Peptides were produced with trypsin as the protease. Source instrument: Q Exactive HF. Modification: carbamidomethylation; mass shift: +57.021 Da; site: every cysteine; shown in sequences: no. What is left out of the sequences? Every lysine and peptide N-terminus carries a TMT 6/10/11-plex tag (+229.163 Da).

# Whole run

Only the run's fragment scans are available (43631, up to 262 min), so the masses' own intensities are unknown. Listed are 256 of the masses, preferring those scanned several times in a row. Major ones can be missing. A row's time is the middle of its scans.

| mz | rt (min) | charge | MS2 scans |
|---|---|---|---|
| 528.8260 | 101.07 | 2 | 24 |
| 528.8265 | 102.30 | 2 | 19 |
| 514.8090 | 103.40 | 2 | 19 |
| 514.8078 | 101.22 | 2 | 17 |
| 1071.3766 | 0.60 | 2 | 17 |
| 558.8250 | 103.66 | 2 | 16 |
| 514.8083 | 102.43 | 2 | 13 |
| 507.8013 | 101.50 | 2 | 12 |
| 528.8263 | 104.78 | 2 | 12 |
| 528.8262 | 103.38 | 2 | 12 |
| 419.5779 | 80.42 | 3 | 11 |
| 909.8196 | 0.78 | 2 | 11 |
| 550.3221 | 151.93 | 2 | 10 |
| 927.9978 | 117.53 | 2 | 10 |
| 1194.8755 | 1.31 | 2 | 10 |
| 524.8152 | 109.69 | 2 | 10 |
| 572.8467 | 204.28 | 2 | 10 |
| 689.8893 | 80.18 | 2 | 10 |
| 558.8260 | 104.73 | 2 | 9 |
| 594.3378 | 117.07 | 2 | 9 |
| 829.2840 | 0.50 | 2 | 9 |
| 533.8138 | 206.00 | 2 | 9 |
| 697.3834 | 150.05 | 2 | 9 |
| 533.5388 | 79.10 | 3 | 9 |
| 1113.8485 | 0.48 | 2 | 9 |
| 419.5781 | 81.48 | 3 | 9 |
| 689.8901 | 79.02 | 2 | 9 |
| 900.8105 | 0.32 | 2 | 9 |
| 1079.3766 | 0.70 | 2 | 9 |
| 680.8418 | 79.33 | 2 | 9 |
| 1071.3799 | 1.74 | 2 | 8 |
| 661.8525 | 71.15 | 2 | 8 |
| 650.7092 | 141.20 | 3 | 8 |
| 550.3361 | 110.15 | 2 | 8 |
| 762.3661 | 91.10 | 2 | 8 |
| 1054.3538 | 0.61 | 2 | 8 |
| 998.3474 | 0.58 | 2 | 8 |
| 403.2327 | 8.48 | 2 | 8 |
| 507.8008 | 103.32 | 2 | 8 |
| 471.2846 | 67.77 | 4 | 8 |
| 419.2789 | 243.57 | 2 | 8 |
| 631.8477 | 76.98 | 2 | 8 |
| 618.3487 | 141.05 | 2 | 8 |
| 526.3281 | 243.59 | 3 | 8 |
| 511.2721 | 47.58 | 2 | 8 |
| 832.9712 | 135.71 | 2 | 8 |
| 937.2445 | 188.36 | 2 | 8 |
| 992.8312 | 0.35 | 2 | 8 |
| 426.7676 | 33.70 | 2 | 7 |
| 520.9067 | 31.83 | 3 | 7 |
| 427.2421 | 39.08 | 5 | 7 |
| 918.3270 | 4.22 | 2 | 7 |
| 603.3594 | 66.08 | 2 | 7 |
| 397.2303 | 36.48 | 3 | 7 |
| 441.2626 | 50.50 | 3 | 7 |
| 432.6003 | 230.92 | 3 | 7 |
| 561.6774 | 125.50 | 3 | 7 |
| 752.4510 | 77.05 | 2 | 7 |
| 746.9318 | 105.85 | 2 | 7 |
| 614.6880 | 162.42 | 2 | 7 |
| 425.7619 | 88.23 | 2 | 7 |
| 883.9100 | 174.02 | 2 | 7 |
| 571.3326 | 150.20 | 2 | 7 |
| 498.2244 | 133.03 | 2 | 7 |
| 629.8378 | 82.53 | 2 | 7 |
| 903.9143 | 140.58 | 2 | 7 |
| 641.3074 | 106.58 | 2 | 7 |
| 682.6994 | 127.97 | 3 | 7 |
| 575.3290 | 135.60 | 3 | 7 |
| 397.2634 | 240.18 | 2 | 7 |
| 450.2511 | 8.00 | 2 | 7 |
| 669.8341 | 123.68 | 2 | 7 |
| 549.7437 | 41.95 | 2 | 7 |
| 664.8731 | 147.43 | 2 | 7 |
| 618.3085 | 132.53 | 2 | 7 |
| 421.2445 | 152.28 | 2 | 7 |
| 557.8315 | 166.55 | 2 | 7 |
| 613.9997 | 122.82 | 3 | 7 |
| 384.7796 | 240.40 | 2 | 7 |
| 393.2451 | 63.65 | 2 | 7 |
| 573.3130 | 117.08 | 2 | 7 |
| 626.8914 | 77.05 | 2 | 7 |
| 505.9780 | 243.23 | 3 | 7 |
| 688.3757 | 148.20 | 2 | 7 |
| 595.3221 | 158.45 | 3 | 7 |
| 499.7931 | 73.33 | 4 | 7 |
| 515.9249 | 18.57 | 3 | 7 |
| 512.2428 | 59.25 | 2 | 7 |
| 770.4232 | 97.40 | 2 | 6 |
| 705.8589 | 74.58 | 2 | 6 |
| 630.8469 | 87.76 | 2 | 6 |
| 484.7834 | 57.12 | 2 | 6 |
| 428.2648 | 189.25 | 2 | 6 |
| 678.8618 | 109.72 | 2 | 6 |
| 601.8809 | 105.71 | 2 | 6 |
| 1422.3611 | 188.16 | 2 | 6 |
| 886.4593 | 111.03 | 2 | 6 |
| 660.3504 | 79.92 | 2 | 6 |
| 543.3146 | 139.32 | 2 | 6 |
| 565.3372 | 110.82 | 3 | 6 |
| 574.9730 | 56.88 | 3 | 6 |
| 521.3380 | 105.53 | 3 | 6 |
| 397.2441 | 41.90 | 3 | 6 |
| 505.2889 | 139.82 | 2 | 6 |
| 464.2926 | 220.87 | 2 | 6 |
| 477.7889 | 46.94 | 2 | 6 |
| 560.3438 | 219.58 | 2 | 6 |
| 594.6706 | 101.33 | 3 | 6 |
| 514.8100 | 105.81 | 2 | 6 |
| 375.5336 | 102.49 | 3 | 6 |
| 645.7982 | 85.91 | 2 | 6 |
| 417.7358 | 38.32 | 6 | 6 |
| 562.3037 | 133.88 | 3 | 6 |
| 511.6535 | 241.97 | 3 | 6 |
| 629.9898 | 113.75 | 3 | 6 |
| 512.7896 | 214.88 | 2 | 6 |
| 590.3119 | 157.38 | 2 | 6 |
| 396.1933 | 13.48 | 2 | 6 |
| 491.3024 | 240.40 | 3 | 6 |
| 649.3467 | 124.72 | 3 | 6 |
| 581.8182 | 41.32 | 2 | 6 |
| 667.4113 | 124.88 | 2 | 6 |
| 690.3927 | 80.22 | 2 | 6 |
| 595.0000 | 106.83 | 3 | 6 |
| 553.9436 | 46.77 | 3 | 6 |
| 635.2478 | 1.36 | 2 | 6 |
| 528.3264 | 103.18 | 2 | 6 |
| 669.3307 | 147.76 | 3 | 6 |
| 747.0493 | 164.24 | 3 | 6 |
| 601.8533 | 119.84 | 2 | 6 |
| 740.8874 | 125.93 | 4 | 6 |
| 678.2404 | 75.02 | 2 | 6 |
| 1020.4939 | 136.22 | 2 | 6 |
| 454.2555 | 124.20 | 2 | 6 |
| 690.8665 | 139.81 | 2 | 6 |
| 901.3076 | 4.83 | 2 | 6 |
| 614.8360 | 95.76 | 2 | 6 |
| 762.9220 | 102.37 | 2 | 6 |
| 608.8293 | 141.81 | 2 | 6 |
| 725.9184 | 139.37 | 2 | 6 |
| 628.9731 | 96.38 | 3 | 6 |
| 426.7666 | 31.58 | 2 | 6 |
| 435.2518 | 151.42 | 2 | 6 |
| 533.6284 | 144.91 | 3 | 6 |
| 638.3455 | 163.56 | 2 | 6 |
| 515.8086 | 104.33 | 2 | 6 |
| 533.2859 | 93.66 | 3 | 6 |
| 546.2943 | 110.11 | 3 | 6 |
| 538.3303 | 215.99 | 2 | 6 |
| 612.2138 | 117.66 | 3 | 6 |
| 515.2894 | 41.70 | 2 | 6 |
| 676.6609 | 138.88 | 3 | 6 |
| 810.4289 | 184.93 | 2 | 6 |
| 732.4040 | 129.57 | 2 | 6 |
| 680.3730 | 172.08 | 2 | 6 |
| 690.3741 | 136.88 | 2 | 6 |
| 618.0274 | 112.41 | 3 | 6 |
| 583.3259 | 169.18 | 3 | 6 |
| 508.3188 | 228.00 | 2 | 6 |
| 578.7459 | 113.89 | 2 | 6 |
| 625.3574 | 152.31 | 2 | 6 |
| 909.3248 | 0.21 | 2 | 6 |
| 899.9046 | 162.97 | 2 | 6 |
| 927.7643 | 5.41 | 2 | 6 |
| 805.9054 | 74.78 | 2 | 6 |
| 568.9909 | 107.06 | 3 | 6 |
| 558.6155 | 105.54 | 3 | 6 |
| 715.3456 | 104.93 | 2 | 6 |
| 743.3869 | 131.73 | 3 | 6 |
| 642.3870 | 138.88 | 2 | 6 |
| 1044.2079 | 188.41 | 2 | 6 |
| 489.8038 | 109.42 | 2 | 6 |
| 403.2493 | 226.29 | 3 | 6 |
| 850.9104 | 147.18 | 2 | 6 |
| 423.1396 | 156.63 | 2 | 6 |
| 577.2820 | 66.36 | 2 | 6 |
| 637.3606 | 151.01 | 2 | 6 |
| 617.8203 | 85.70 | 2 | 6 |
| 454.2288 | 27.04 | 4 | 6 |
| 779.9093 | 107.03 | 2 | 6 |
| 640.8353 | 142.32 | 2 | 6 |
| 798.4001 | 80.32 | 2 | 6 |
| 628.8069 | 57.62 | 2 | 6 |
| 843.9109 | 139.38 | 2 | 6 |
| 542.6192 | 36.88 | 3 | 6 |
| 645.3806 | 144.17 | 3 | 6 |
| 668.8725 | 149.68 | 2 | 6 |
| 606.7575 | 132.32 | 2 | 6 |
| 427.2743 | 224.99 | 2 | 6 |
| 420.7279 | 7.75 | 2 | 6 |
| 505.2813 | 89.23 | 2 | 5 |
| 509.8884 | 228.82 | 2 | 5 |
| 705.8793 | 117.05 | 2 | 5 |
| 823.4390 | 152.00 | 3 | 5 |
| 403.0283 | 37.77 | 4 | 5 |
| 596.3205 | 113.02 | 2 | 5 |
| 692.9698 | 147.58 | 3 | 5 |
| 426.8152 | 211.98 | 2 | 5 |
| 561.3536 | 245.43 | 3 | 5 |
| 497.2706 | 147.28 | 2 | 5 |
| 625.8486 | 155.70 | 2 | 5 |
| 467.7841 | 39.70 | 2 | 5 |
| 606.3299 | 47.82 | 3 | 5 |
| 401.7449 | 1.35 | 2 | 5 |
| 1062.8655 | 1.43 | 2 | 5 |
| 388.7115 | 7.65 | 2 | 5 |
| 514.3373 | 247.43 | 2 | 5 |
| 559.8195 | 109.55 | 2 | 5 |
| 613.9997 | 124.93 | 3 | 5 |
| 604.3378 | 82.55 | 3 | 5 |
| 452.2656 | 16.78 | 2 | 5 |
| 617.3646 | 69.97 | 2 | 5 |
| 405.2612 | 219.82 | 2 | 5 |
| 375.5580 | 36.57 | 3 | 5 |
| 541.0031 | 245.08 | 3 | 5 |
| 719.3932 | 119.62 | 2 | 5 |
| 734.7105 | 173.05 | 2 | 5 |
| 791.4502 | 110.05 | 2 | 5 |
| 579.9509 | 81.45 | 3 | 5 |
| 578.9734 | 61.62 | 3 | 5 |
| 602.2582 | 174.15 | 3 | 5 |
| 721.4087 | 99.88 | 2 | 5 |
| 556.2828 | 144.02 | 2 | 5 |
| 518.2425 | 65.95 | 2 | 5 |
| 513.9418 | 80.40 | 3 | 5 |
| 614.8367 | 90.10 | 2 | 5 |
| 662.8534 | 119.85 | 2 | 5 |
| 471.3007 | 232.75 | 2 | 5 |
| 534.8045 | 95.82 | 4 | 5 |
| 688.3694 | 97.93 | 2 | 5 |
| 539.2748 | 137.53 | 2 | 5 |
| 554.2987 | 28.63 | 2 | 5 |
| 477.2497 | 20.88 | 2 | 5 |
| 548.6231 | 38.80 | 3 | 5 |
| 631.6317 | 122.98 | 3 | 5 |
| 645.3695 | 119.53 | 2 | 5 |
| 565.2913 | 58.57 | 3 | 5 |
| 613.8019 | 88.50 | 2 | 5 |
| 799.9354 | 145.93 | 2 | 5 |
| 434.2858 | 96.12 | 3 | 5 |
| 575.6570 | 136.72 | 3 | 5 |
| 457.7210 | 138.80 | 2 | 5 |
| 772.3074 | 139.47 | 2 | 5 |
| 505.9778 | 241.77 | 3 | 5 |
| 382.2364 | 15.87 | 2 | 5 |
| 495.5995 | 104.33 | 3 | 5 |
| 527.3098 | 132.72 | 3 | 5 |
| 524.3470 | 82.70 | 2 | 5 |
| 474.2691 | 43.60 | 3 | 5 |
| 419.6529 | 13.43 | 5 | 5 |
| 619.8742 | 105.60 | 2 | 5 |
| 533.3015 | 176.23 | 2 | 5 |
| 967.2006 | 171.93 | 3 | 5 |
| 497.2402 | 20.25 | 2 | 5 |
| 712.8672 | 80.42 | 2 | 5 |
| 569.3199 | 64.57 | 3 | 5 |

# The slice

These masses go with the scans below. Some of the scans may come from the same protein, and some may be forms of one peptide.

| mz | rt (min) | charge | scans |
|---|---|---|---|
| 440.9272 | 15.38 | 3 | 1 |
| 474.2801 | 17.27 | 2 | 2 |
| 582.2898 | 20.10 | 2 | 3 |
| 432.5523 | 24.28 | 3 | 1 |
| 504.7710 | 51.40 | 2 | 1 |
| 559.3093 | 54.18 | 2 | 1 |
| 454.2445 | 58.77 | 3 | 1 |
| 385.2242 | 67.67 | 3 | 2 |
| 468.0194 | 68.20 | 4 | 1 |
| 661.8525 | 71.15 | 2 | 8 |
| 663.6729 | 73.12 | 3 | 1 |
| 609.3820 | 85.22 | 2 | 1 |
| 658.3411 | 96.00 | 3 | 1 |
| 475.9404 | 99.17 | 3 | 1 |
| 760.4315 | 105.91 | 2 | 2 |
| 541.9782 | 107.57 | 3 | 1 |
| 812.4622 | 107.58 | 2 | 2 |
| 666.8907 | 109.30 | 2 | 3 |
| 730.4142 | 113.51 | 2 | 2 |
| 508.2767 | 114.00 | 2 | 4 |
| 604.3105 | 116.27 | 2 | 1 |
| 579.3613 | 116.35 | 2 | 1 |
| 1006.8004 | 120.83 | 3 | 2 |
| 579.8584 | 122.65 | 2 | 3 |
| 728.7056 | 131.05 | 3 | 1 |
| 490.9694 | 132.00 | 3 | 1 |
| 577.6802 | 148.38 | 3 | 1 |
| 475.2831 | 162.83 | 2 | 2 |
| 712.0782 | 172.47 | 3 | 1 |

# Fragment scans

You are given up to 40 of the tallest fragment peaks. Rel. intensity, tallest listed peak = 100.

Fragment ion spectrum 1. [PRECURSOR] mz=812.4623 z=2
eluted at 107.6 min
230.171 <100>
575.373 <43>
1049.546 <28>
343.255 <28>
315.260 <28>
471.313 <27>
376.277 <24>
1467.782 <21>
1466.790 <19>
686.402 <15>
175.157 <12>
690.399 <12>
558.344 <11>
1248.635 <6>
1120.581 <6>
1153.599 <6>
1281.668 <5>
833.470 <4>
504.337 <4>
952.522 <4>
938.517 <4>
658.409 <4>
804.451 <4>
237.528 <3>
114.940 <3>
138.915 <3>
Annotated peaks:
m/z 230.171: whole tag
m/z 315.260: a1+
m/z 343.255: b1+
m/z 376.277: y1+
m/z 471.313: b2+
m/z 504.337: y2+
m/z 558.344: b3+
m/z 575.373: y3+
m/z 658.409: a4+
m/z 686.402: b4+
m/z 690.399: y4+
m/z 833.470: b5+
m/z 938.517: y6+
m/z 1049.546: b7+
m/z 1120.581: b8+
m/z 1153.599: y8+
m/z 1248.635: b9+
m/z 1281.668: y9+
Best match: IQSQFTDAQK
Certainty: 99%

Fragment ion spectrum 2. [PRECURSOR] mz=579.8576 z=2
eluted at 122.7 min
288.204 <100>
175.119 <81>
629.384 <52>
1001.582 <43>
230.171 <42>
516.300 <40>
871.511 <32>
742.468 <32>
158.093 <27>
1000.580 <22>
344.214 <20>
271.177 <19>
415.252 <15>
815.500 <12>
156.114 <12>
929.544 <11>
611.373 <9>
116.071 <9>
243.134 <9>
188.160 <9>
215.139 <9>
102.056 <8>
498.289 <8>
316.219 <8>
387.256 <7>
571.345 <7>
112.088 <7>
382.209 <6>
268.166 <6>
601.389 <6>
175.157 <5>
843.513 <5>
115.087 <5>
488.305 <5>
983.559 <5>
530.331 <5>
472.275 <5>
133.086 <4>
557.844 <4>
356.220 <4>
Annotated peaks:
m/z 102.056: immonium E
m/z 112.088: immonium R-NH3
m/z 158.093: y1-NH3+
m/z 175.119: y1+
m/z 215.139: internal TI
m/z 230.171: whole tag
m/z 243.134: internal LE
m/z 271.177: y2-NH3+
m/z 288.204: y2+
m/z 316.219: a1+
m/z 344.214: b1+
m/z 356.220: internal ILE
m/z 387.256: a2+
m/z 415.252: b2+
m/z 488.305: a3+
m/z 498.289: b3-H2O+
m/z 516.300: b3+
m/z 530.331: y4+
m/z 571.345: precursor-NH3++
m/z 601.389: a4+
m/z 611.373: b4-H2O+
m/z 629.384: b4+
m/z 742.468: b5+
m/z 815.500: y7+
m/z 843.513: a6+
m/z 871.511: b6+
Best match: NATILELR
Certainty: 99%

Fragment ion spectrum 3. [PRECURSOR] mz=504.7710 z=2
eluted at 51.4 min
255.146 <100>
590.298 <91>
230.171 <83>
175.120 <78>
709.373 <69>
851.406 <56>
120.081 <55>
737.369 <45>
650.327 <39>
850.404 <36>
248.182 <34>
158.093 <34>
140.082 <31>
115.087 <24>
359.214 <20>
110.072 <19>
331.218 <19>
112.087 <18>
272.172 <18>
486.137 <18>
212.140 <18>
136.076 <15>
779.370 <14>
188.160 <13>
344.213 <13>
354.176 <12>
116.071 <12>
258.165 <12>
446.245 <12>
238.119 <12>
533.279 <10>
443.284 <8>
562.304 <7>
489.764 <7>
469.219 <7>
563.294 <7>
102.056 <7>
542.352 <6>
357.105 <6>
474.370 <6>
Annotated peaks:
m/z 102.056: immonium E
m/z 112.087: immonium R-NH3
m/z 120.081: immonium F
m/z 158.093: y1-NH3+
m/z 175.120: y1+
m/z 230.171: whole tag
m/z 255.146: y2-NH3+
m/z 272.172: y2+
m/z 331.218: a1+
m/z 359.214: b1+
m/z 446.245: b2+
m/z 533.279: b3+
m/z 562.304: a4+
m/z 563.294: y5+
m/z 590.298: b4+
m/z 650.327: y6+
m/z 709.373: a5+
m/z 737.369: b5+
Best match: ESSGFPR
Certainty: 99%

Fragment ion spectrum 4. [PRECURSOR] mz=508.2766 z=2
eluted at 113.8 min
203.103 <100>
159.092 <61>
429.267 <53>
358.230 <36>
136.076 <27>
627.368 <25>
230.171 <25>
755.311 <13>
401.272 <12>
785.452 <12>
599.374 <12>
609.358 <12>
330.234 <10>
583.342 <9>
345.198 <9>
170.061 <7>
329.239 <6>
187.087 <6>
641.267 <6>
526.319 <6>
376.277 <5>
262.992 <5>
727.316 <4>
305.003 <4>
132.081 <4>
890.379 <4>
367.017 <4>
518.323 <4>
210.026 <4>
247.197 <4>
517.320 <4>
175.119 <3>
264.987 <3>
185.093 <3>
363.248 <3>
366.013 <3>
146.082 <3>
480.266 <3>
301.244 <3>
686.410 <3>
Annotated peaks:
m/z 159.092: immonium W
m/z 185.093: y2-H2O+
m/z 203.103: y2+
m/z 230.171: whole tag
m/z 330.234: a1+
m/z 358.230: b1+
m/z 401.272: a2+
m/z 429.267: b2+
m/z 526.319: b3+
m/z 599.374: a4+
m/z 609.358: b4-H2O+
m/z 627.368: b4+
Best match: QAPTWPS
Certainty: 95%

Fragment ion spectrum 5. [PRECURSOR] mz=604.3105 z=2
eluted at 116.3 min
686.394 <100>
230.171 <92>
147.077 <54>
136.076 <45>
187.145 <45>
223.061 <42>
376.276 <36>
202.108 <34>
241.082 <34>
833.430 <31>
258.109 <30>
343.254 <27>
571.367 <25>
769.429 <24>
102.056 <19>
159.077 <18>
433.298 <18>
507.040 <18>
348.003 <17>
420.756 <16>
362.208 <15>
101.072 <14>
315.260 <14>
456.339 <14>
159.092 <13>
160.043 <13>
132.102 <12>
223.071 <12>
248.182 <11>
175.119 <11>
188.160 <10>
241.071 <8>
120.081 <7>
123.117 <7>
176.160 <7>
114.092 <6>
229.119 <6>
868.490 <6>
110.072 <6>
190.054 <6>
Annotated peaks:
m/z 101.072: immonium Q
m/z 102.056: immonium E
m/z 147.077: y1+
m/z 230.171: whole tag
m/z 258.109: y2-H2O+
m/z 315.260: a1+
m/z 343.254: b1+
m/z 456.339: b2+
m/z 571.367: b3+
m/z 686.394: b4+
m/z 769.429: b5-CH4SO+
m/z 833.430: b5+
Best match: IIDDM(ox)VEQ
Certainty: 99%

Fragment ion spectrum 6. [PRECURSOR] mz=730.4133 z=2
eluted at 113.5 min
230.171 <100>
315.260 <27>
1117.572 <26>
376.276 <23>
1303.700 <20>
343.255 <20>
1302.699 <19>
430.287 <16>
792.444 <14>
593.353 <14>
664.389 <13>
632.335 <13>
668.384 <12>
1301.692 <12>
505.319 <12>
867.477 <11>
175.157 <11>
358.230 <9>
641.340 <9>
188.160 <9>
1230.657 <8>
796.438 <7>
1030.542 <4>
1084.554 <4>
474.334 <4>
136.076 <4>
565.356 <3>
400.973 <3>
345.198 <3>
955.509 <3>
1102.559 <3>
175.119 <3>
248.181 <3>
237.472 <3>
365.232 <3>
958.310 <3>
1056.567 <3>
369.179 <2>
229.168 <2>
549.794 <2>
Annotated peaks:
m/z 136.076: immonium Y
m/z 230.171: whole tag
m/z 315.260: a1+
m/z 343.255: b1+
m/z 376.276: y1+
m/z 430.287: b2+
m/z 505.319: y2+
m/z 565.356: a3+
m/z 593.353: b3+
m/z 664.389: b4+
m/z 668.384: y3+
m/z 792.444: b5+
m/z 796.438: y4+
m/z 867.477: y5+
m/z 955.509: b6+
m/z 1030.542: y6+
m/z 1084.554: b7+
m/z 1117.572: y7+
Best match: ISYAQYEK
Certainty: 99%

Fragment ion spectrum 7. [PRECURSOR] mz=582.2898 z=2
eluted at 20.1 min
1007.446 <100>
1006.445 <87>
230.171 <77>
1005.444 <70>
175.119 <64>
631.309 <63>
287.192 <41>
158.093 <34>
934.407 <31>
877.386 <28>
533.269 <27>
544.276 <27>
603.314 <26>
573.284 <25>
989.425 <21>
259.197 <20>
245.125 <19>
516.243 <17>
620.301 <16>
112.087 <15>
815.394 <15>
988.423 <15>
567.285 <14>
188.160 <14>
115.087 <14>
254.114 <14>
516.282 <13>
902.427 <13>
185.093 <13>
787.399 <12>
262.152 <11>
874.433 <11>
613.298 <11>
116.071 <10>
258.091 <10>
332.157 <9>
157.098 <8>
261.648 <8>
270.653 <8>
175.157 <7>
Annotated peaks:
m/z 112.087: immonium R-NH3
m/z 157.098: internal SP-CO
m/z 158.093: y1-NH3+
m/z 175.119: y1+
m/z 185.093: internal SP
m/z 230.171: whole tag
m/z 245.125: y2-NH3+
m/z 258.091: internal PC
m/z 259.197: a1+
m/z 262.152: y2+
m/z 287.192: b1+
m/z 332.157: y3-NH3+
m/z 516.243: y5-NH3+
m/z 516.282: a3+
m/z 533.269: y5+
m/z 544.276: b3+
m/z 573.284: precursor-H2O++
m/z 603.314: a4+
m/z 613.298: b4-H2O+
m/z 620.301: y6+
m/z 631.309: b4+
m/z 787.399: a6+
m/z 815.394: b6+
m/z 874.433: a7+
m/z 877.386: y8+
m/z 902.427: b7+
Best match: GPCSPSSSR
Certainty: 99%

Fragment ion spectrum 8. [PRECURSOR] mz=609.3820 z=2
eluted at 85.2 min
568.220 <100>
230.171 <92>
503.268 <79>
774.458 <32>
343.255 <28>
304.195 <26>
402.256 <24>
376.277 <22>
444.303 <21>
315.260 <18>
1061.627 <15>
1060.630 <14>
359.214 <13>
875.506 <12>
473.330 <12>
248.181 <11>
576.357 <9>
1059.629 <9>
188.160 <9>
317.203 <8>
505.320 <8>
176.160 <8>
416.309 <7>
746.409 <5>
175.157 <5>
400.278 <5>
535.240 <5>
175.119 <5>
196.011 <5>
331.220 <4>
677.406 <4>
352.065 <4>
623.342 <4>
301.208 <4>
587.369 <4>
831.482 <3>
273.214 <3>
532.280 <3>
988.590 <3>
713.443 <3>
Annotated peaks:
m/z 230.171: whole tag
m/z 315.260: a1+
m/z 343.255: b1+
m/z 376.277: y1+
m/z 416.309: a2+
m/z 444.303: b2+
m/z 505.320: y2+
m/z 576.357: y3+
m/z 677.406: y4+
m/z 713.443: b5+
m/z 774.458: y5+
m/z 875.506: y6+
Best match: LTPTAEK
Certainty: 99%

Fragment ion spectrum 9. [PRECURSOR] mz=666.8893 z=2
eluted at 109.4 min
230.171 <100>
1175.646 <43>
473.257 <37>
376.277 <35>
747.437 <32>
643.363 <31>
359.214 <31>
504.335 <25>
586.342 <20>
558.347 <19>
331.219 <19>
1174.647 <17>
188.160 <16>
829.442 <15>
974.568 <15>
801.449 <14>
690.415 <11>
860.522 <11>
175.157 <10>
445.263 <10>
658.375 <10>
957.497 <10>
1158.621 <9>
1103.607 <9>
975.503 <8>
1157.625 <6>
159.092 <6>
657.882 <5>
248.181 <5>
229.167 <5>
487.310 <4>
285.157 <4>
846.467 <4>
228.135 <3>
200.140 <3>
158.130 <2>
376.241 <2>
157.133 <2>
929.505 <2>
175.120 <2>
Annotated peaks:
m/z 159.092: immonium W
m/z 200.140: internal NL-CO
m/z 228.135: internal NL
m/z 230.171: whole tag
m/z 285.157: internal NLG
m/z 331.219: a1+
m/z 359.214: b1+
m/z 376.277: y1+
m/z 445.263: a2+
m/z 473.257: b2+
m/z 487.310: y2-NH3+
m/z 504.335: y2+
m/z 558.347: a3+
m/z 586.342: b3+
m/z 643.363: b4+
m/z 657.882: precursor-H2O++
m/z 658.375: precursor-NH3++
m/z 690.415: y3+
m/z 747.437: y4+
m/z 801.449: a5+
m/z 829.442: b5+
m/z 860.522: y5+
m/z 929.505: a6+
m/z 957.497: b6+
m/z 974.568: y6+
Best match: ENLGWQK
Certainty: 99%

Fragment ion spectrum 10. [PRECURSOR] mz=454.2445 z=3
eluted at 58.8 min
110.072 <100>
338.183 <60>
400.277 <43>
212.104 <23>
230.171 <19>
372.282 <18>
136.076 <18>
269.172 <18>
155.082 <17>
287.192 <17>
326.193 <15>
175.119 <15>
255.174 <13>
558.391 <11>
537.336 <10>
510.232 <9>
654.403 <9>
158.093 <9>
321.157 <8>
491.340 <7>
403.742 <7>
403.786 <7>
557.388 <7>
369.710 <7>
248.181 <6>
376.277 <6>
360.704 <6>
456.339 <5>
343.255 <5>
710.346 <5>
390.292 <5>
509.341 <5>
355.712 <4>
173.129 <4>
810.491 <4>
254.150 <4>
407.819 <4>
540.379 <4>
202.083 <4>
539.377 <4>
Annotated peaks:
m/z 110.072: immonium H
m/z 136.076: immonium Y
m/z 158.093: y1-NH3+
m/z 175.119: y1+
m/z 202.083: internal NS
m/z 230.171: whole tag
m/z 269.172: b3++
m/z 287.192: b1+
m/z 321.157: y2-NH3+
m/z 326.193: b4++
m/z 338.183: y2+
m/z 360.704: b5-H2O++
m/z 369.710: b5++
m/z 372.282: a2+
m/z 400.277: b2+
m/z 509.341: a3+
m/z 510.232: y4+
m/z 537.336: b3+
m/z 710.346: y6+
Best match: GIHNSIGDYR
Certainty: 99%

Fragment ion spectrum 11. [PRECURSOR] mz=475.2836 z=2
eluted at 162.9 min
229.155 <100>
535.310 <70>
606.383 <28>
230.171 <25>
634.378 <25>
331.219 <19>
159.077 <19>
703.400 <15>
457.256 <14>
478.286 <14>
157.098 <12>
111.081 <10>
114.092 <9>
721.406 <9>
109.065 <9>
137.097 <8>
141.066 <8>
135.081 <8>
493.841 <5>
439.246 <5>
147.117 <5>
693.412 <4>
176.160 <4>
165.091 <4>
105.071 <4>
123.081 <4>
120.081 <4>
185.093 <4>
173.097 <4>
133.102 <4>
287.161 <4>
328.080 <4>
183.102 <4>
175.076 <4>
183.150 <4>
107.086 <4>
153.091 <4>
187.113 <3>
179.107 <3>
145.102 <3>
Annotated peaks:
m/z 114.092: y1-H2O+
m/z 120.081: immonium F
m/z 157.098: internal GV
m/z 185.093: internal SP
m/z 229.155: y2+
m/z 230.171: whole tag
m/z 331.219: b1+
m/z 478.286: b2+
m/z 535.310: b3+
m/z 606.383: a4+
m/z 634.378: b4+
m/z 693.412: a5+
m/z 703.400: b5-H2O+
m/z 721.406: b5+
Best match: TFGVSPL
Certainty: 95%

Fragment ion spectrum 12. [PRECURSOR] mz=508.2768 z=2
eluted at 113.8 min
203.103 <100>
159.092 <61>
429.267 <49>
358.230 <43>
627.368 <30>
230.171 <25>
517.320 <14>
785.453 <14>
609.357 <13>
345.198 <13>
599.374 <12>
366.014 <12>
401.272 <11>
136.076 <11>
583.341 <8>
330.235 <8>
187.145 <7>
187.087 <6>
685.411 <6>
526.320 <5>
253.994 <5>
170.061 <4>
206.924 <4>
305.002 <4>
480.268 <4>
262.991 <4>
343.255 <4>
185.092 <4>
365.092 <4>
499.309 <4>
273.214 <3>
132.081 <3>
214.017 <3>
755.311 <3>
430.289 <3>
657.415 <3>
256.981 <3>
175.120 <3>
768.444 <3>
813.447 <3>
The same precursor as scan 4 and at about the same time. Shared peaks include scan 4's b1+, b2+, b3+, b4+ and y2+.
Annotated peaks:
m/z 159.092: immonium W
m/z 185.092: y2-H2O+
m/z 203.103: y2+
m/z 230.171: whole tag
m/z 330.235: a1+
m/z 358.230: b1+
m/z 401.272: a2+
m/z 429.267: b2+
m/z 526.320: b3+
m/z 599.374: a4+
m/z 609.357: b4-H2O+
m/z 627.368: b4+
m/z 785.453: a5+
m/z 813.447: b5+
Best match: QAPTWPS
Certainty: 95%

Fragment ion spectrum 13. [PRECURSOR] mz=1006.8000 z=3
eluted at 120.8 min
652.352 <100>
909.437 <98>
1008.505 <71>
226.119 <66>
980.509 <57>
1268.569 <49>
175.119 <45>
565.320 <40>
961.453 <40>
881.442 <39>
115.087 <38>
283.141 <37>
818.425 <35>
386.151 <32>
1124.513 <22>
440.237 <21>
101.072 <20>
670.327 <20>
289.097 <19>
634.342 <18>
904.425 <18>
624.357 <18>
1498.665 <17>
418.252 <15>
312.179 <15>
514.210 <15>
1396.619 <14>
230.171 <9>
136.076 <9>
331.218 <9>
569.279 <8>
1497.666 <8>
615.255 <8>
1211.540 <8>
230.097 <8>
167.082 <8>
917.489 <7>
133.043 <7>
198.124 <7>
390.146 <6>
Annotated peaks:
m/z 101.072: immonium Q
m/z 133.043: immonium C(cam)
m/z 136.076: immonium Y
m/z 175.119: y1+
m/z 198.124: internal PQ-CO
m/z 226.119: internal PQ
m/z 230.171: whole tag
m/z 289.097: internal QC
m/z 312.179: y2+
m/z 331.218: b1+
m/z 386.151: internal PQC
m/z 390.146: internal CQT
m/z 418.252: b2+
m/z 440.237: y3+
m/z 514.210: internal PQCQ
m/z 565.320: b3+
m/z 569.279: y4+
m/z 615.255: internal PQCQT
m/z 624.357: a4+
m/z 634.342: b4-H2O+
m/z 652.352: b4+
m/z 670.327: y5+
m/z 881.442: a6+
m/z 904.425: y7+
m/z 909.437: b6+
m/z 961.453: y8+
m/z 980.509: a7+
m/z 1008.505: b7+
m/z 1124.513: y9+
m/z 1211.540: y10+
m/z 1268.569: y11+
m/z 1396.619: y12+
m/z 1497.666: y13+
Best match: TSFSPCVPQCQTQGSYGSFTEQHR
Certainty: 99%

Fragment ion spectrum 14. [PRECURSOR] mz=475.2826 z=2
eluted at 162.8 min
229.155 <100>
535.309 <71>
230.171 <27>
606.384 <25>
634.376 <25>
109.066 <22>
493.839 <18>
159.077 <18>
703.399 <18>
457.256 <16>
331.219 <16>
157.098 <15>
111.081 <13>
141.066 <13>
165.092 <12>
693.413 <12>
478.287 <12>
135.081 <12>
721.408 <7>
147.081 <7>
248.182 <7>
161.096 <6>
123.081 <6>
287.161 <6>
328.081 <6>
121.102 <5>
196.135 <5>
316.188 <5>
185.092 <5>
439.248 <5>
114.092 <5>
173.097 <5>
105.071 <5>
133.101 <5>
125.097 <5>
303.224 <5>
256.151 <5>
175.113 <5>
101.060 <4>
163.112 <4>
Same precursor as scan 11 and at about the same time. Recurring here: scan 11's b1+, b2+, b3+, b4+, b5+ and y2+.
Annotated peaks:
m/z 114.092: y1-H2O+
m/z 157.098: internal GV
m/z 185.092: internal SP
m/z 229.155: y2+
m/z 230.171: whole tag
m/z 303.224: a1+
m/z 316.188: y3+
m/z 331.219: b1+
m/z 478.287: b2+
m/z 535.309: b3+
m/z 606.384: a4+
m/z 634.376: b4+
m/z 693.413: a5+
m/z 703.399: b5-H2O+
m/z 721.408: b5+
Best match: TFGVSPL
Certainty: 95%

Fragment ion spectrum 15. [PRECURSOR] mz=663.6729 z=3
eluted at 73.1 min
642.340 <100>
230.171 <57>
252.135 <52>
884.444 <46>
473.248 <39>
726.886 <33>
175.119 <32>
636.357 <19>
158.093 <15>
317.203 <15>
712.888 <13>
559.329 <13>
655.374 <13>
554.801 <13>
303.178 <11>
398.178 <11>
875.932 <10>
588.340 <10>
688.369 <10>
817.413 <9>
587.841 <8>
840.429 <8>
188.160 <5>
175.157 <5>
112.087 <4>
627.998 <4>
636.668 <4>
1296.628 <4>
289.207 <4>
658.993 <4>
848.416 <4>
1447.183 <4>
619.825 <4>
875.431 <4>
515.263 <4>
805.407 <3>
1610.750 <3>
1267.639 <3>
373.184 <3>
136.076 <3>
Annotated peaks:
m/z 112.087: immonium R-NH3
m/z 136.076: immonium Y
m/z 158.093: y1-NH3+
m/z 175.119: y1+
m/z 230.171: whole tag
m/z 289.207: a1+
m/z 303.178: y3+
m/z 317.203: b1+
m/z 373.184: y4-NH3+
m/z 473.248: y5-CH4SO+
m/z 559.329: b3+
m/z 587.841: b6++
m/z 588.340: b6++ isotope
m/z 636.357: internal KYD
m/z 642.340: precursor-CH4SO+++
m/z 688.369: b4+
m/z 726.886: b8++
m/z 817.413: b5+
Best match: SLEEEKYDM(ox)SGAR
Certainty: 99%

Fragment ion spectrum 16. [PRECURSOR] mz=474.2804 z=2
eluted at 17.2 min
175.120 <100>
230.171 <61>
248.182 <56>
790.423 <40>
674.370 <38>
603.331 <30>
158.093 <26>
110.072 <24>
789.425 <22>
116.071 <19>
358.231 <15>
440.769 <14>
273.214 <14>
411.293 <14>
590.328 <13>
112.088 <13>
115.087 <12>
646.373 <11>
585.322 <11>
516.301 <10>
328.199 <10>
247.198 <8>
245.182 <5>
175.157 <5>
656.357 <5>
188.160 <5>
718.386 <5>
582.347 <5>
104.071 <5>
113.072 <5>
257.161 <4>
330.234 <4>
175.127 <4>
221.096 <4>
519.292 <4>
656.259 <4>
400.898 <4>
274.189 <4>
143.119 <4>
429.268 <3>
Annotated peaks:
m/z 112.088: immonium R-NH3
m/z 158.093: y1-NH3+
m/z 175.120: y1+
m/z 230.171: whole tag
m/z 257.161: y2-NH3+
m/z 274.189: y2+
m/z 328.199: y3-NH3+
m/z 330.234: a1+
m/z 358.231: b1+
m/z 429.268: b2+
m/z 516.301: b3+
m/z 519.292: y5+
m/z 585.322: b4-H2O+
m/z 590.328: y6+
m/z 603.331: b4+
m/z 646.373: a5+
m/z 656.357: b5-H2O+
m/z 674.370: b5+
Best match: QASSAVR
Certainty: 98%

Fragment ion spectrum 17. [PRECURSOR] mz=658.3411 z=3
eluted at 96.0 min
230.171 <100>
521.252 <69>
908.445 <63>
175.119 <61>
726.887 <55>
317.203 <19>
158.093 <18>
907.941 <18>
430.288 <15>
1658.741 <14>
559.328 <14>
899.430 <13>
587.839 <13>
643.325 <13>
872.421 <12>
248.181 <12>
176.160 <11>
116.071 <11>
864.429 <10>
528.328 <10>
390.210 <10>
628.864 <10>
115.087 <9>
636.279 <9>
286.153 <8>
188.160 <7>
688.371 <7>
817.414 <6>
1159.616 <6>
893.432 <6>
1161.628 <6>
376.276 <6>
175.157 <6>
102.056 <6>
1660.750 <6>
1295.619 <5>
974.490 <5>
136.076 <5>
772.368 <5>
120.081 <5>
Compared with scan 15, this peptide measures about 16.00 Da lighter. Recurring here: that scan's b1+, b3+, b4+, b5+, b6++, b8++ and y1+.
Annotated peaks:
m/z 102.056: immonium E
m/z 136.076: immonium Y
m/z 158.093: y1-NH3+
m/z 175.119: y1+
m/z 230.171: whole tag
m/z 286.153: y3-NH3+
m/z 317.203: b1+
m/z 390.210: y4+
m/z 430.288: b2+
m/z 521.252: y5+
m/z 559.328: b3+
m/z 587.839: b6++
m/z 636.279: y6+
m/z 643.325: y9++
m/z 688.371: b4+
m/z 726.887: b8++
m/z 772.368: y11++
m/z 817.414: b5+
m/z 864.429: b11++
Best match: SLEEEKYDMSGAR
Certainty: 99%

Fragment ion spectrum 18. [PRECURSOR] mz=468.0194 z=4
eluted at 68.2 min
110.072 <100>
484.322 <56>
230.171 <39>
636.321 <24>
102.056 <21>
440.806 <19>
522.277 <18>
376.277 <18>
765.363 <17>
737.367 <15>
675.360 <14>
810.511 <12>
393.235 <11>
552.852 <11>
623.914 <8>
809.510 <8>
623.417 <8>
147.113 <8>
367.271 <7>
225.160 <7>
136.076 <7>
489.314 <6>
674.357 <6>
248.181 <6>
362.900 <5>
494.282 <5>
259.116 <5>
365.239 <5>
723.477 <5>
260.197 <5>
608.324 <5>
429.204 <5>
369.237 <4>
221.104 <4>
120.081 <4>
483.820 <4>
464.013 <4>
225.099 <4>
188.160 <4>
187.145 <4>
Annotated peaks:
m/z 102.056: immonium E
m/z 110.072: immonium H
m/z 120.081: immonium F
m/z 136.076: immonium Y
m/z 225.099: internal HS
m/z 230.171: whole tag
m/z 365.239: a1+
m/z 367.271: y2++
m/z 376.277: y1+
m/z 393.235: b1+
m/z 440.806: y3++
m/z 484.322: y4++
m/z 494.282: a2+
m/z 522.277: b2+
m/z 552.852: y5++
m/z 608.324: a3+
m/z 636.321: b3+
m/z 737.367: a4+
m/z 765.363: b4+
Best match: YENEHSFKK
Certainty: 99%

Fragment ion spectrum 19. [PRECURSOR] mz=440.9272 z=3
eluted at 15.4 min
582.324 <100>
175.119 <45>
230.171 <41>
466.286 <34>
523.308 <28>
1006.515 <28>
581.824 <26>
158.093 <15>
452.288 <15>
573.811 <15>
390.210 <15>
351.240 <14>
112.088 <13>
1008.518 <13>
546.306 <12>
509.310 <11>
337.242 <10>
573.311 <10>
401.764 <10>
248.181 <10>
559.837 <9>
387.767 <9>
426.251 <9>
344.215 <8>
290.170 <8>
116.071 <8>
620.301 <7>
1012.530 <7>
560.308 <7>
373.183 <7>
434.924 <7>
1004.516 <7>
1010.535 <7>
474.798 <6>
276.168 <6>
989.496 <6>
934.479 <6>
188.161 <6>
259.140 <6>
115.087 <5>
Annotated peaks:
m/z 112.088: immonium R-NH3
m/z 158.093: y1-NH3+
m/z 175.119: y1+
m/z 230.171: whole tag
m/z 259.140: y2-NH3+
m/z 276.168: y2+
m/z 344.215: b1+
m/z 351.240: b2++
m/z 373.183: y3-NH3+
m/z 390.210: y3+
m/z 401.764: b3++
m/z 434.924: precursor-H2O+++
m/z 466.286: b4++
m/z 523.308: b5++
m/z 620.301: y5+
Best match: NKTENTR
Certainty: 99%

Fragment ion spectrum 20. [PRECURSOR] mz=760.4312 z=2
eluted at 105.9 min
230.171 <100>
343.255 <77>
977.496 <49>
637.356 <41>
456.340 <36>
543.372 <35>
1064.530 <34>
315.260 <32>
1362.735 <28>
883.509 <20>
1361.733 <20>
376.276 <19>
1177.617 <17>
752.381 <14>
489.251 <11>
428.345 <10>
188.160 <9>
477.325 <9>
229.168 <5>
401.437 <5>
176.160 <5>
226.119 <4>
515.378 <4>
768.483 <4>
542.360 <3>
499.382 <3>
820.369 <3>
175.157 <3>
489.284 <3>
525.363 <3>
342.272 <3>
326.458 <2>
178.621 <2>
Annotated peaks:
m/z 226.119: internal PQ
m/z 230.171: whole tag
m/z 315.260: a1+
m/z 343.255: b1+
m/z 376.276: y1+
m/z 428.345: a2+
m/z 456.340: b2+
m/z 477.325: y2+
m/z 489.251: y6++
m/z 515.378: a3+
m/z 525.363: b3-H2O+
m/z 543.372: b3+
m/z 637.356: y3+
m/z 752.381: y4+
m/z 768.483: b5+
m/z 883.509: b6+
m/z 977.496: y6+
m/z 1064.530: y7+
m/z 1177.617: y8+
Best match: LISPQDCTK
Certainty: 99%

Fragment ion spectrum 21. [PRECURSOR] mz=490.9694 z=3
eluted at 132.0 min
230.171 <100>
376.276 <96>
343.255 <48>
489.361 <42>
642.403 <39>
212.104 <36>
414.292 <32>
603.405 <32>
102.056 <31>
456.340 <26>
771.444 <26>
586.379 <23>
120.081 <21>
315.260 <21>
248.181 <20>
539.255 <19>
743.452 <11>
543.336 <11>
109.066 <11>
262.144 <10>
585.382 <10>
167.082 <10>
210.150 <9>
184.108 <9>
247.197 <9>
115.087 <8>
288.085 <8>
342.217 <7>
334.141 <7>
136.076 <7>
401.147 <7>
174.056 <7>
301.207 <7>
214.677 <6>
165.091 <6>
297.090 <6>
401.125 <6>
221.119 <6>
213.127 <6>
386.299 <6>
Annotated peaks:
m/z 102.056: immonium E
m/z 184.108: internal PN-CO
m/z 212.104: internal PN
m/z 230.171: whole tag
m/z 315.260: a1+
m/z 342.217: y4-NH3++
m/z 343.255: b1+
m/z 376.276: y1+
m/z 456.340: b2+
m/z 489.361: y2+
m/z 585.382: b3+
m/z 586.379: y3-NH3+
m/z 603.405: y3+
m/z 642.403: b4+
m/z 743.452: a5+
m/z 771.444: b5+
Best match: IIEGEPNLK
Certainty: 99%

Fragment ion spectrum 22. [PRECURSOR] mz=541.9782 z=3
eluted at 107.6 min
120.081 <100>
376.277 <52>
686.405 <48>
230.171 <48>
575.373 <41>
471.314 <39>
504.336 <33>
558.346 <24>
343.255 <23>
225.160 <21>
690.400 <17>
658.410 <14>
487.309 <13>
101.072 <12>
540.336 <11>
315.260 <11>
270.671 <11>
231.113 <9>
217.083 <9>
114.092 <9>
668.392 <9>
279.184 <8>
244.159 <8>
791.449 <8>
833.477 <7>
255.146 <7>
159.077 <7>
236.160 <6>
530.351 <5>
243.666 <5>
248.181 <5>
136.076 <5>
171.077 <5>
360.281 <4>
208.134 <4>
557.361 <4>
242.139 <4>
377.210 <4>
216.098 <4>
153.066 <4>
Same neutral mass as scan 1, at another charge and at about the same time. Recurring here: that scan's b2+, b3+, b4+, b5+, y1+, y2+, y3+ and y4+.
Annotated peaks:
m/z 101.072: immonium Q
m/z 120.081: immonium F
m/z 216.098: internal QS
m/z 217.083: internal TD
m/z 230.171: whole tag
m/z 244.159: y2-NH3++
m/z 315.260: a1+
m/z 343.255: b1+
m/z 376.277: y1+
m/z 471.314: b2+
m/z 487.309: y2-NH3+
m/z 504.336: y2+
m/z 530.351: a3+
m/z 540.336: b3-H2O+
m/z 557.361: y3-H2O+
m/z 558.346: b3+
m/z 575.373: y3+
m/z 658.410: a4+
m/z 668.392: b4-H2O+
m/z 686.405: b4+
m/z 690.400: y4+
m/z 791.449: y5+
m/z 833.477: b5+
Best match: IQSQFTDAQK
Certainty: 99%

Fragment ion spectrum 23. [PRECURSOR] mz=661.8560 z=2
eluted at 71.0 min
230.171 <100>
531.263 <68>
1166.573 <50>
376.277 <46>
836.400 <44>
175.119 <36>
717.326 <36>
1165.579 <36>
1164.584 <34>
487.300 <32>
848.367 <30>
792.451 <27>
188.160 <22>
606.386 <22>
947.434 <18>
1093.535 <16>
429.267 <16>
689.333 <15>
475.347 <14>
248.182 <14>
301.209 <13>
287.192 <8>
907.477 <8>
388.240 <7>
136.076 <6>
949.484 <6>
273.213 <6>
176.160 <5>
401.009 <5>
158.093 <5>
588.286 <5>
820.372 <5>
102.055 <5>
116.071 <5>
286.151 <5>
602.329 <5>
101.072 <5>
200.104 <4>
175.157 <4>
Annotated peaks:
m/z 102.055: immonium E
m/z 230.171: whole tag
m/z 287.192: b1+
m/z 376.277: y1+
m/z 388.240: a2+
m/z 475.347: y2+
m/z 531.263: b3+
m/z 588.286: b4+
m/z 606.386: y3+
m/z 689.333: a5+
m/z 717.326: b5+
m/z 792.451: y5+
m/z 820.372: a6+
m/z 848.367: b6+
m/z 907.477: y6+
m/z 947.434: b7+
Best match: GEDGEMVK
Certainty: 99%

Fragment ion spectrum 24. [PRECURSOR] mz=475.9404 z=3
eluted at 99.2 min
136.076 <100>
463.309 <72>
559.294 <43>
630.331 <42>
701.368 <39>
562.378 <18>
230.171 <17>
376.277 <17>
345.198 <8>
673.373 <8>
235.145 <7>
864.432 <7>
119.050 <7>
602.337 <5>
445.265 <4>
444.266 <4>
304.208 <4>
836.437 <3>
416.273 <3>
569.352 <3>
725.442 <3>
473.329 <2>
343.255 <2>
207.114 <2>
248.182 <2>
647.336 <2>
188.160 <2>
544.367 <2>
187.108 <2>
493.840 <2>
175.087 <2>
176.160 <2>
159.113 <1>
Annotated peaks:
m/z 136.076: immonium Y
m/z 159.113: internal VS-CO
m/z 187.108: internal VS
m/z 230.171: whole tag
m/z 345.198: b1+
m/z 376.277: y1+
m/z 416.273: a2+
m/z 444.266: b2+
m/z 463.309: y2+
m/z 544.367: y3-H2O+
m/z 559.294: b3+
m/z 562.378: y3+
m/z 602.337: a4+
m/z 630.331: b4+
m/z 673.373: a5+
m/z 701.368: b5+
m/z 725.442: y4+
m/z 836.437: a6+
m/z 864.432: b6+
Best match: DVDAAYVSK
Certainty: 99%

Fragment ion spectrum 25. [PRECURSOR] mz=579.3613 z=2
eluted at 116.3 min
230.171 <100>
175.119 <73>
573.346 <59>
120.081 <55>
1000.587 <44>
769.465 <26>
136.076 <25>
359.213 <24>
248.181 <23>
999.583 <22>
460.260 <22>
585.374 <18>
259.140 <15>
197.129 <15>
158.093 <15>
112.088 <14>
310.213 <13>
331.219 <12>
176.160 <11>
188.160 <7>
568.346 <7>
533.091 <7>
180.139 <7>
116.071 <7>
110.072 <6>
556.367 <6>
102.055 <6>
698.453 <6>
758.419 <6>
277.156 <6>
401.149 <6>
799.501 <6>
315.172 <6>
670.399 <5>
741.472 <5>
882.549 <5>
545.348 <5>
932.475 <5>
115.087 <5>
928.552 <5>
Annotated peaks:
m/z 102.055: immonium E
m/z 112.088: immonium R-NH3
m/z 158.093: y1-NH3+
m/z 175.119: y1+
m/z 197.129: internal PV
m/z 230.171: whole tag
m/z 259.140: y2-NH3+
m/z 310.213: internal LPV
m/z 331.219: a1+
m/z 359.213: b1+
m/z 460.260: b2+
m/z 545.348: a3+
m/z 568.346: y5-NH3+
m/z 573.346: b3+
m/z 585.374: y5+
m/z 670.399: b4+
m/z 698.453: y6+
m/z 741.472: a5+
m/z 769.465: b5+
m/z 799.501: y7+
m/z 882.549: b6+
Best match: ETLPVLTR
Certainty: 99%

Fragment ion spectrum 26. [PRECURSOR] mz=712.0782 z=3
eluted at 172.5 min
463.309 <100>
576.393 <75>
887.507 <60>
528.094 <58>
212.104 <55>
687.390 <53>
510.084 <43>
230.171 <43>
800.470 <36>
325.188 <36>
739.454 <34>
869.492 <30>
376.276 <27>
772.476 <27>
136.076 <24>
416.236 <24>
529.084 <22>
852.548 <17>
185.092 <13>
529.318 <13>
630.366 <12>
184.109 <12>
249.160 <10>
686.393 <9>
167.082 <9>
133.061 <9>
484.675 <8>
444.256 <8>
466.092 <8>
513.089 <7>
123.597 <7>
Annotated peaks:
m/z 136.076: immonium Y
m/z 167.082: internal SP-H2O
m/z 184.109: internal PN-CO
m/z 185.092: internal SP
m/z 212.104: internal PN
m/z 230.171: whole tag
m/z 325.188: internal PNL
m/z 376.276: y1+
m/z 416.236: b2+
m/z 463.309: y2+
m/z 529.318: b3+
m/z 576.393: y3+
m/z 630.366: b4+
m/z 687.390: b5+
m/z 739.454: y4+
m/z 772.476: a6+
m/z 800.470: b6+
m/z 852.548: y5+
m/z 869.492: b7-H2O+
m/z 887.507: b7+
Best match: ADLTGISPSPNLYLSK
Certainty: 99%

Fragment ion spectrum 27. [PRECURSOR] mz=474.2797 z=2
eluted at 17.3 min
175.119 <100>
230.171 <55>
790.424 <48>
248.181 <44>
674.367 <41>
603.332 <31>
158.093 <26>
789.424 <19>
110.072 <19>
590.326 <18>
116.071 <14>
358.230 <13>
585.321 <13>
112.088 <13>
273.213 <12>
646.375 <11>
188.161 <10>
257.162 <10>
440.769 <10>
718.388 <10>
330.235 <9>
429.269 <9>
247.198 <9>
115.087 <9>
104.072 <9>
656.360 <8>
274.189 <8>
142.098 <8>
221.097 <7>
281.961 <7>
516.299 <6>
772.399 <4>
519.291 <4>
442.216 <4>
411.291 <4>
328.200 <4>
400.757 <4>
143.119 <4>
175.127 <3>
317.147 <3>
The same precursor as scan 16 and at about the same time. Recurring here: scan 16's b2+, b3+, b4+, b5+, y1+, y2+, y5+ and y6+.
Annotated peaks:
m/z 112.088: immonium R-NH3
m/z 158.093: y1-NH3+
m/z 175.119: y1+
m/z 230.171: whole tag
m/z 257.162: y2-NH3+
m/z 274.189: y2+
m/z 317.147: internal ASSA
m/z 328.200: y3-NH3+
m/z 330.235: a1+
m/z 358.230: b1+
m/z 429.269: b2+
m/z 516.299: b3+
m/z 519.291: y5+
m/z 585.321: b4-H2O+
m/z 590.326: y6+
m/z 603.332: b4+
m/z 646.375: a5+
m/z 656.360: b5-H2O+
m/z 674.367: b5+
Best match: QASSAVR
Certainty: 99%

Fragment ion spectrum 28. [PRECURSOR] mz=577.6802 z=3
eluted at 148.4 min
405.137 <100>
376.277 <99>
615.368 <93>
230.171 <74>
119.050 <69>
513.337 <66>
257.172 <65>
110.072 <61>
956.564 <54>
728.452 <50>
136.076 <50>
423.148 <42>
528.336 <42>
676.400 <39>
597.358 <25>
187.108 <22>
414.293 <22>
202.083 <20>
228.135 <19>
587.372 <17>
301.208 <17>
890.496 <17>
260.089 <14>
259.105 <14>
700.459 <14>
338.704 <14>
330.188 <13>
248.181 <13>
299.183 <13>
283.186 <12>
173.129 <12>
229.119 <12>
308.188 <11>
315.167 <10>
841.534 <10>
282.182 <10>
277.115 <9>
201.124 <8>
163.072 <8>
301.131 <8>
Annotated peaks:
m/z 110.072: immonium H
m/z 136.076: immonium Y
m/z 173.129: internal SI-CO
m/z 201.124: internal SI
m/z 202.083: internal NS
m/z 228.135: internal LN
m/z 229.119: internal ID
m/z 230.171: whole tag
m/z 257.172: y2++
m/z 301.131: internal YH
m/z 301.208: b1+
m/z 315.167: internal LNS
m/z 330.188: y3-NH3++
m/z 338.704: y3++
m/z 376.277: y1+
m/z 414.293: b2+
m/z 513.337: y2+
m/z 528.336: b3+
m/z 587.372: a4+
m/z 597.358: b4-H2O+
m/z 615.368: b4+
m/z 676.400: y3+
m/z 700.459: a5+
m/z 728.452: b5+
m/z 841.534: b6+
m/z 890.496: y5+
m/z 956.564: b7+
Best match: ALNSIIDVYHK
Certainty: 99%

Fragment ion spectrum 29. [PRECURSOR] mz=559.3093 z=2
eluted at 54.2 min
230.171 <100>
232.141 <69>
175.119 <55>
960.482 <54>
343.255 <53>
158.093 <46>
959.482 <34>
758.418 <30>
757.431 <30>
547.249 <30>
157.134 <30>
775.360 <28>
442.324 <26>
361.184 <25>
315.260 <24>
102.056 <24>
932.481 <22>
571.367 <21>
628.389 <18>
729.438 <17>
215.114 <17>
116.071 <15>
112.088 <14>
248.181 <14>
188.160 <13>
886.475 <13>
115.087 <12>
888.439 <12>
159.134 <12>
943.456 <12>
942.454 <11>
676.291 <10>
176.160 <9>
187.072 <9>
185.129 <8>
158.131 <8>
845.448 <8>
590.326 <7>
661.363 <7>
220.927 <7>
Annotated peaks:
m/z 102.056: immonium E
m/z 112.088: immonium R-NH3
m/z 158.093: y1-NH3+
m/z 175.119: y1+
m/z 187.072: internal EG
m/z 215.114: y2-NH3+
m/z 230.171: whole tag
m/z 232.141: y2+
m/z 315.260: a1+
m/z 343.255: b1+
m/z 361.184: y3+
m/z 442.324: b2+
m/z 547.249: y5+
m/z 571.367: b3+
m/z 628.389: b4+
m/z 676.291: y6+
m/z 729.438: a5+
m/z 757.431: b5+
m/z 775.360: y7+
m/z 886.475: b6+
Best match: LVEGEEGR
Certainty: 99%

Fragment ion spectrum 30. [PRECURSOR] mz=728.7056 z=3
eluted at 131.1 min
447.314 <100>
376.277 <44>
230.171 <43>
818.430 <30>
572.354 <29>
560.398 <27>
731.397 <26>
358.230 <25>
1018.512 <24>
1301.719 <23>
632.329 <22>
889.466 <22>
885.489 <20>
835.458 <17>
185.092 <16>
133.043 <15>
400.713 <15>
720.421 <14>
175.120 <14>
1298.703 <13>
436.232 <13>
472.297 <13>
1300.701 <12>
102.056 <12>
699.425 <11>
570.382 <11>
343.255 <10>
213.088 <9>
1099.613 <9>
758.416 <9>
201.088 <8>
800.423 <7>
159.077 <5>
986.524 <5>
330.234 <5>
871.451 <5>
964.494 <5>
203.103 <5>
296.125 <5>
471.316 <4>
Annotated peaks:
m/z 102.056: immonium E
m/z 133.043: immonium C(cam)
m/z 159.077: internal SA
m/z 185.092: internal TT-H2O
m/z 201.088: internal AE
m/z 203.103: internal TT
m/z 230.171: whole tag
m/z 343.255: b1+
m/z 376.277: y1+
m/z 447.314: y2+
m/z 472.297: b2+
m/z 560.398: y3+
m/z 632.329: b3+
m/z 731.397: b4+
m/z 800.423: b5-H2O+
m/z 818.430: b5+
m/z 835.458: y5+
m/z 871.451: b6-H2O+
m/z 889.466: b6+
m/z 964.494: y6+
m/z 1018.512: b7+
Best match: IECVSAETTEDCIAK
Certainty: 99%

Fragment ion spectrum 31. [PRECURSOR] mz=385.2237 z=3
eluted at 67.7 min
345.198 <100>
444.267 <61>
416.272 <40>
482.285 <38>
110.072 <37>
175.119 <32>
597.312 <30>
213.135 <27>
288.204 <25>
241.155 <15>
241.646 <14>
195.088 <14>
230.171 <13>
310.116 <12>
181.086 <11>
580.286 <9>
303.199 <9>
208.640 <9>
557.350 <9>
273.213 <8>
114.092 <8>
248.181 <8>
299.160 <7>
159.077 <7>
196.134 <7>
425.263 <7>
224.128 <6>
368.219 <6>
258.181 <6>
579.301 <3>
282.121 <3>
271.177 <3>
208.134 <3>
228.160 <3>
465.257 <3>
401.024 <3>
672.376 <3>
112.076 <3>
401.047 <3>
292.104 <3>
Annotated peaks:
m/z 110.072: immonium H
m/z 175.119: y1+
m/z 195.088: internal GH
m/z 213.135: y3++
m/z 230.171: whole tag
m/z 241.646: y4++
m/z 271.177: y2-NH3+
m/z 288.204: y2+
m/z 299.160: y5++
m/z 310.116: internal DGH
m/z 345.198: b1+
m/z 416.272: a2+
m/z 425.263: y3+
m/z 444.267: b2+
m/z 465.257: y4-NH3+
m/z 482.285: y4+
m/z 557.350: b3+
m/z 579.301: y5-H2O+
m/z 580.286: y5-NH3+
m/z 597.312: y5+
m/z 672.376: b4+
Best match: DVLDGHLR
Certainty: 99%

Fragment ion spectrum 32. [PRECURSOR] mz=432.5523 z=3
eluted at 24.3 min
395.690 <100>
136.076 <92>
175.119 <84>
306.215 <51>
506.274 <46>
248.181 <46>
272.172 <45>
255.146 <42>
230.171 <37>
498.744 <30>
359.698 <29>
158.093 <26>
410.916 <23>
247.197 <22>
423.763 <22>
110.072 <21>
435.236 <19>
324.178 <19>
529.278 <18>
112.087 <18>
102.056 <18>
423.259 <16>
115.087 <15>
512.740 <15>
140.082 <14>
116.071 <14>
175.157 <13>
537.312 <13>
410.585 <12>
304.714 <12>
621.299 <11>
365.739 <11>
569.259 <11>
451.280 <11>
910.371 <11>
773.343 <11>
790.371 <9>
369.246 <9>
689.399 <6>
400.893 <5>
Annotated peaks:
m/z 102.056: immonium E
m/z 112.087: immonium R-NH3
m/z 136.076: immonium Y
m/z 158.093: y1-NH3+
m/z 175.119: y1+
m/z 230.171: whole tag
m/z 255.146: y2-NH3+
m/z 272.172: y2+
m/z 395.690: b4++
m/z 435.236: y3+
m/z 506.274: y4+
m/z 512.740: b6++
m/z 529.278: b2-NH3+
m/z 621.299: y5+
m/z 773.343: b4-NH3+
m/z 790.371: b4+
m/z 910.371: y7+
Best match: RCEDAYPR
Certainty: 99%

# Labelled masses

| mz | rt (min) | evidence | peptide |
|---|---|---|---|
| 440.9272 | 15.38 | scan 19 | NKTENTR |
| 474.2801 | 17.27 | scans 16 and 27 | QASSAVR |
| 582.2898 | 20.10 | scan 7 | GPCSPSSSR |
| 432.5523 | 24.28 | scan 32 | RCEDAYPR |
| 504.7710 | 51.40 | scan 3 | ESSGFPR |
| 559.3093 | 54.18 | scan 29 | LVEGEEGR |
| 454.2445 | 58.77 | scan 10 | GIHNSIGDYR |
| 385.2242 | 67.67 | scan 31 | DVLDGHLR |
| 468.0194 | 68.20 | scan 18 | YENEHSFKK |
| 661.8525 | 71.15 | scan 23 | GEDGEMVK |
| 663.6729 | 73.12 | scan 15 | SLEEEKYDM(ox)SGAR |
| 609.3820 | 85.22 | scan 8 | LTPTAEK |
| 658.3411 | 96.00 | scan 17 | SLEEEKYDMSGAR |
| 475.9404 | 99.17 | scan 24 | DVDAAYVSK |
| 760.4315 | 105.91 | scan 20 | LISPQDCTK |
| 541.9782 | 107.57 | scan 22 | IQSQFTDAQK |
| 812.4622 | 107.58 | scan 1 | IQSQFTDAQK |
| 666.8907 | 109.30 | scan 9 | ENLGWQK |
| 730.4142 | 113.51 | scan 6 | ISYAQYEK |
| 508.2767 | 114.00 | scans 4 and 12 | QAPTWPS |
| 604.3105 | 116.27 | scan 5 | IIDDM(ox)VEQ |
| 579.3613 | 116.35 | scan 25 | ETLPVLTR |
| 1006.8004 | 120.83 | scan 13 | TSFSPCVPQCQTQGSYGSFTEQHR |
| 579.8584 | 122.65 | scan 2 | NATILELR |
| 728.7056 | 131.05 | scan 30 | IECVSAETTEDCIAK |
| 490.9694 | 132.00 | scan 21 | IIEGEPNLK |
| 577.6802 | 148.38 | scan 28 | ALNSIIDVYHK |
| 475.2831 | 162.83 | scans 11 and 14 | TFGVSPL |
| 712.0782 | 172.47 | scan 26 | ADLTGISPSPNLYLSK |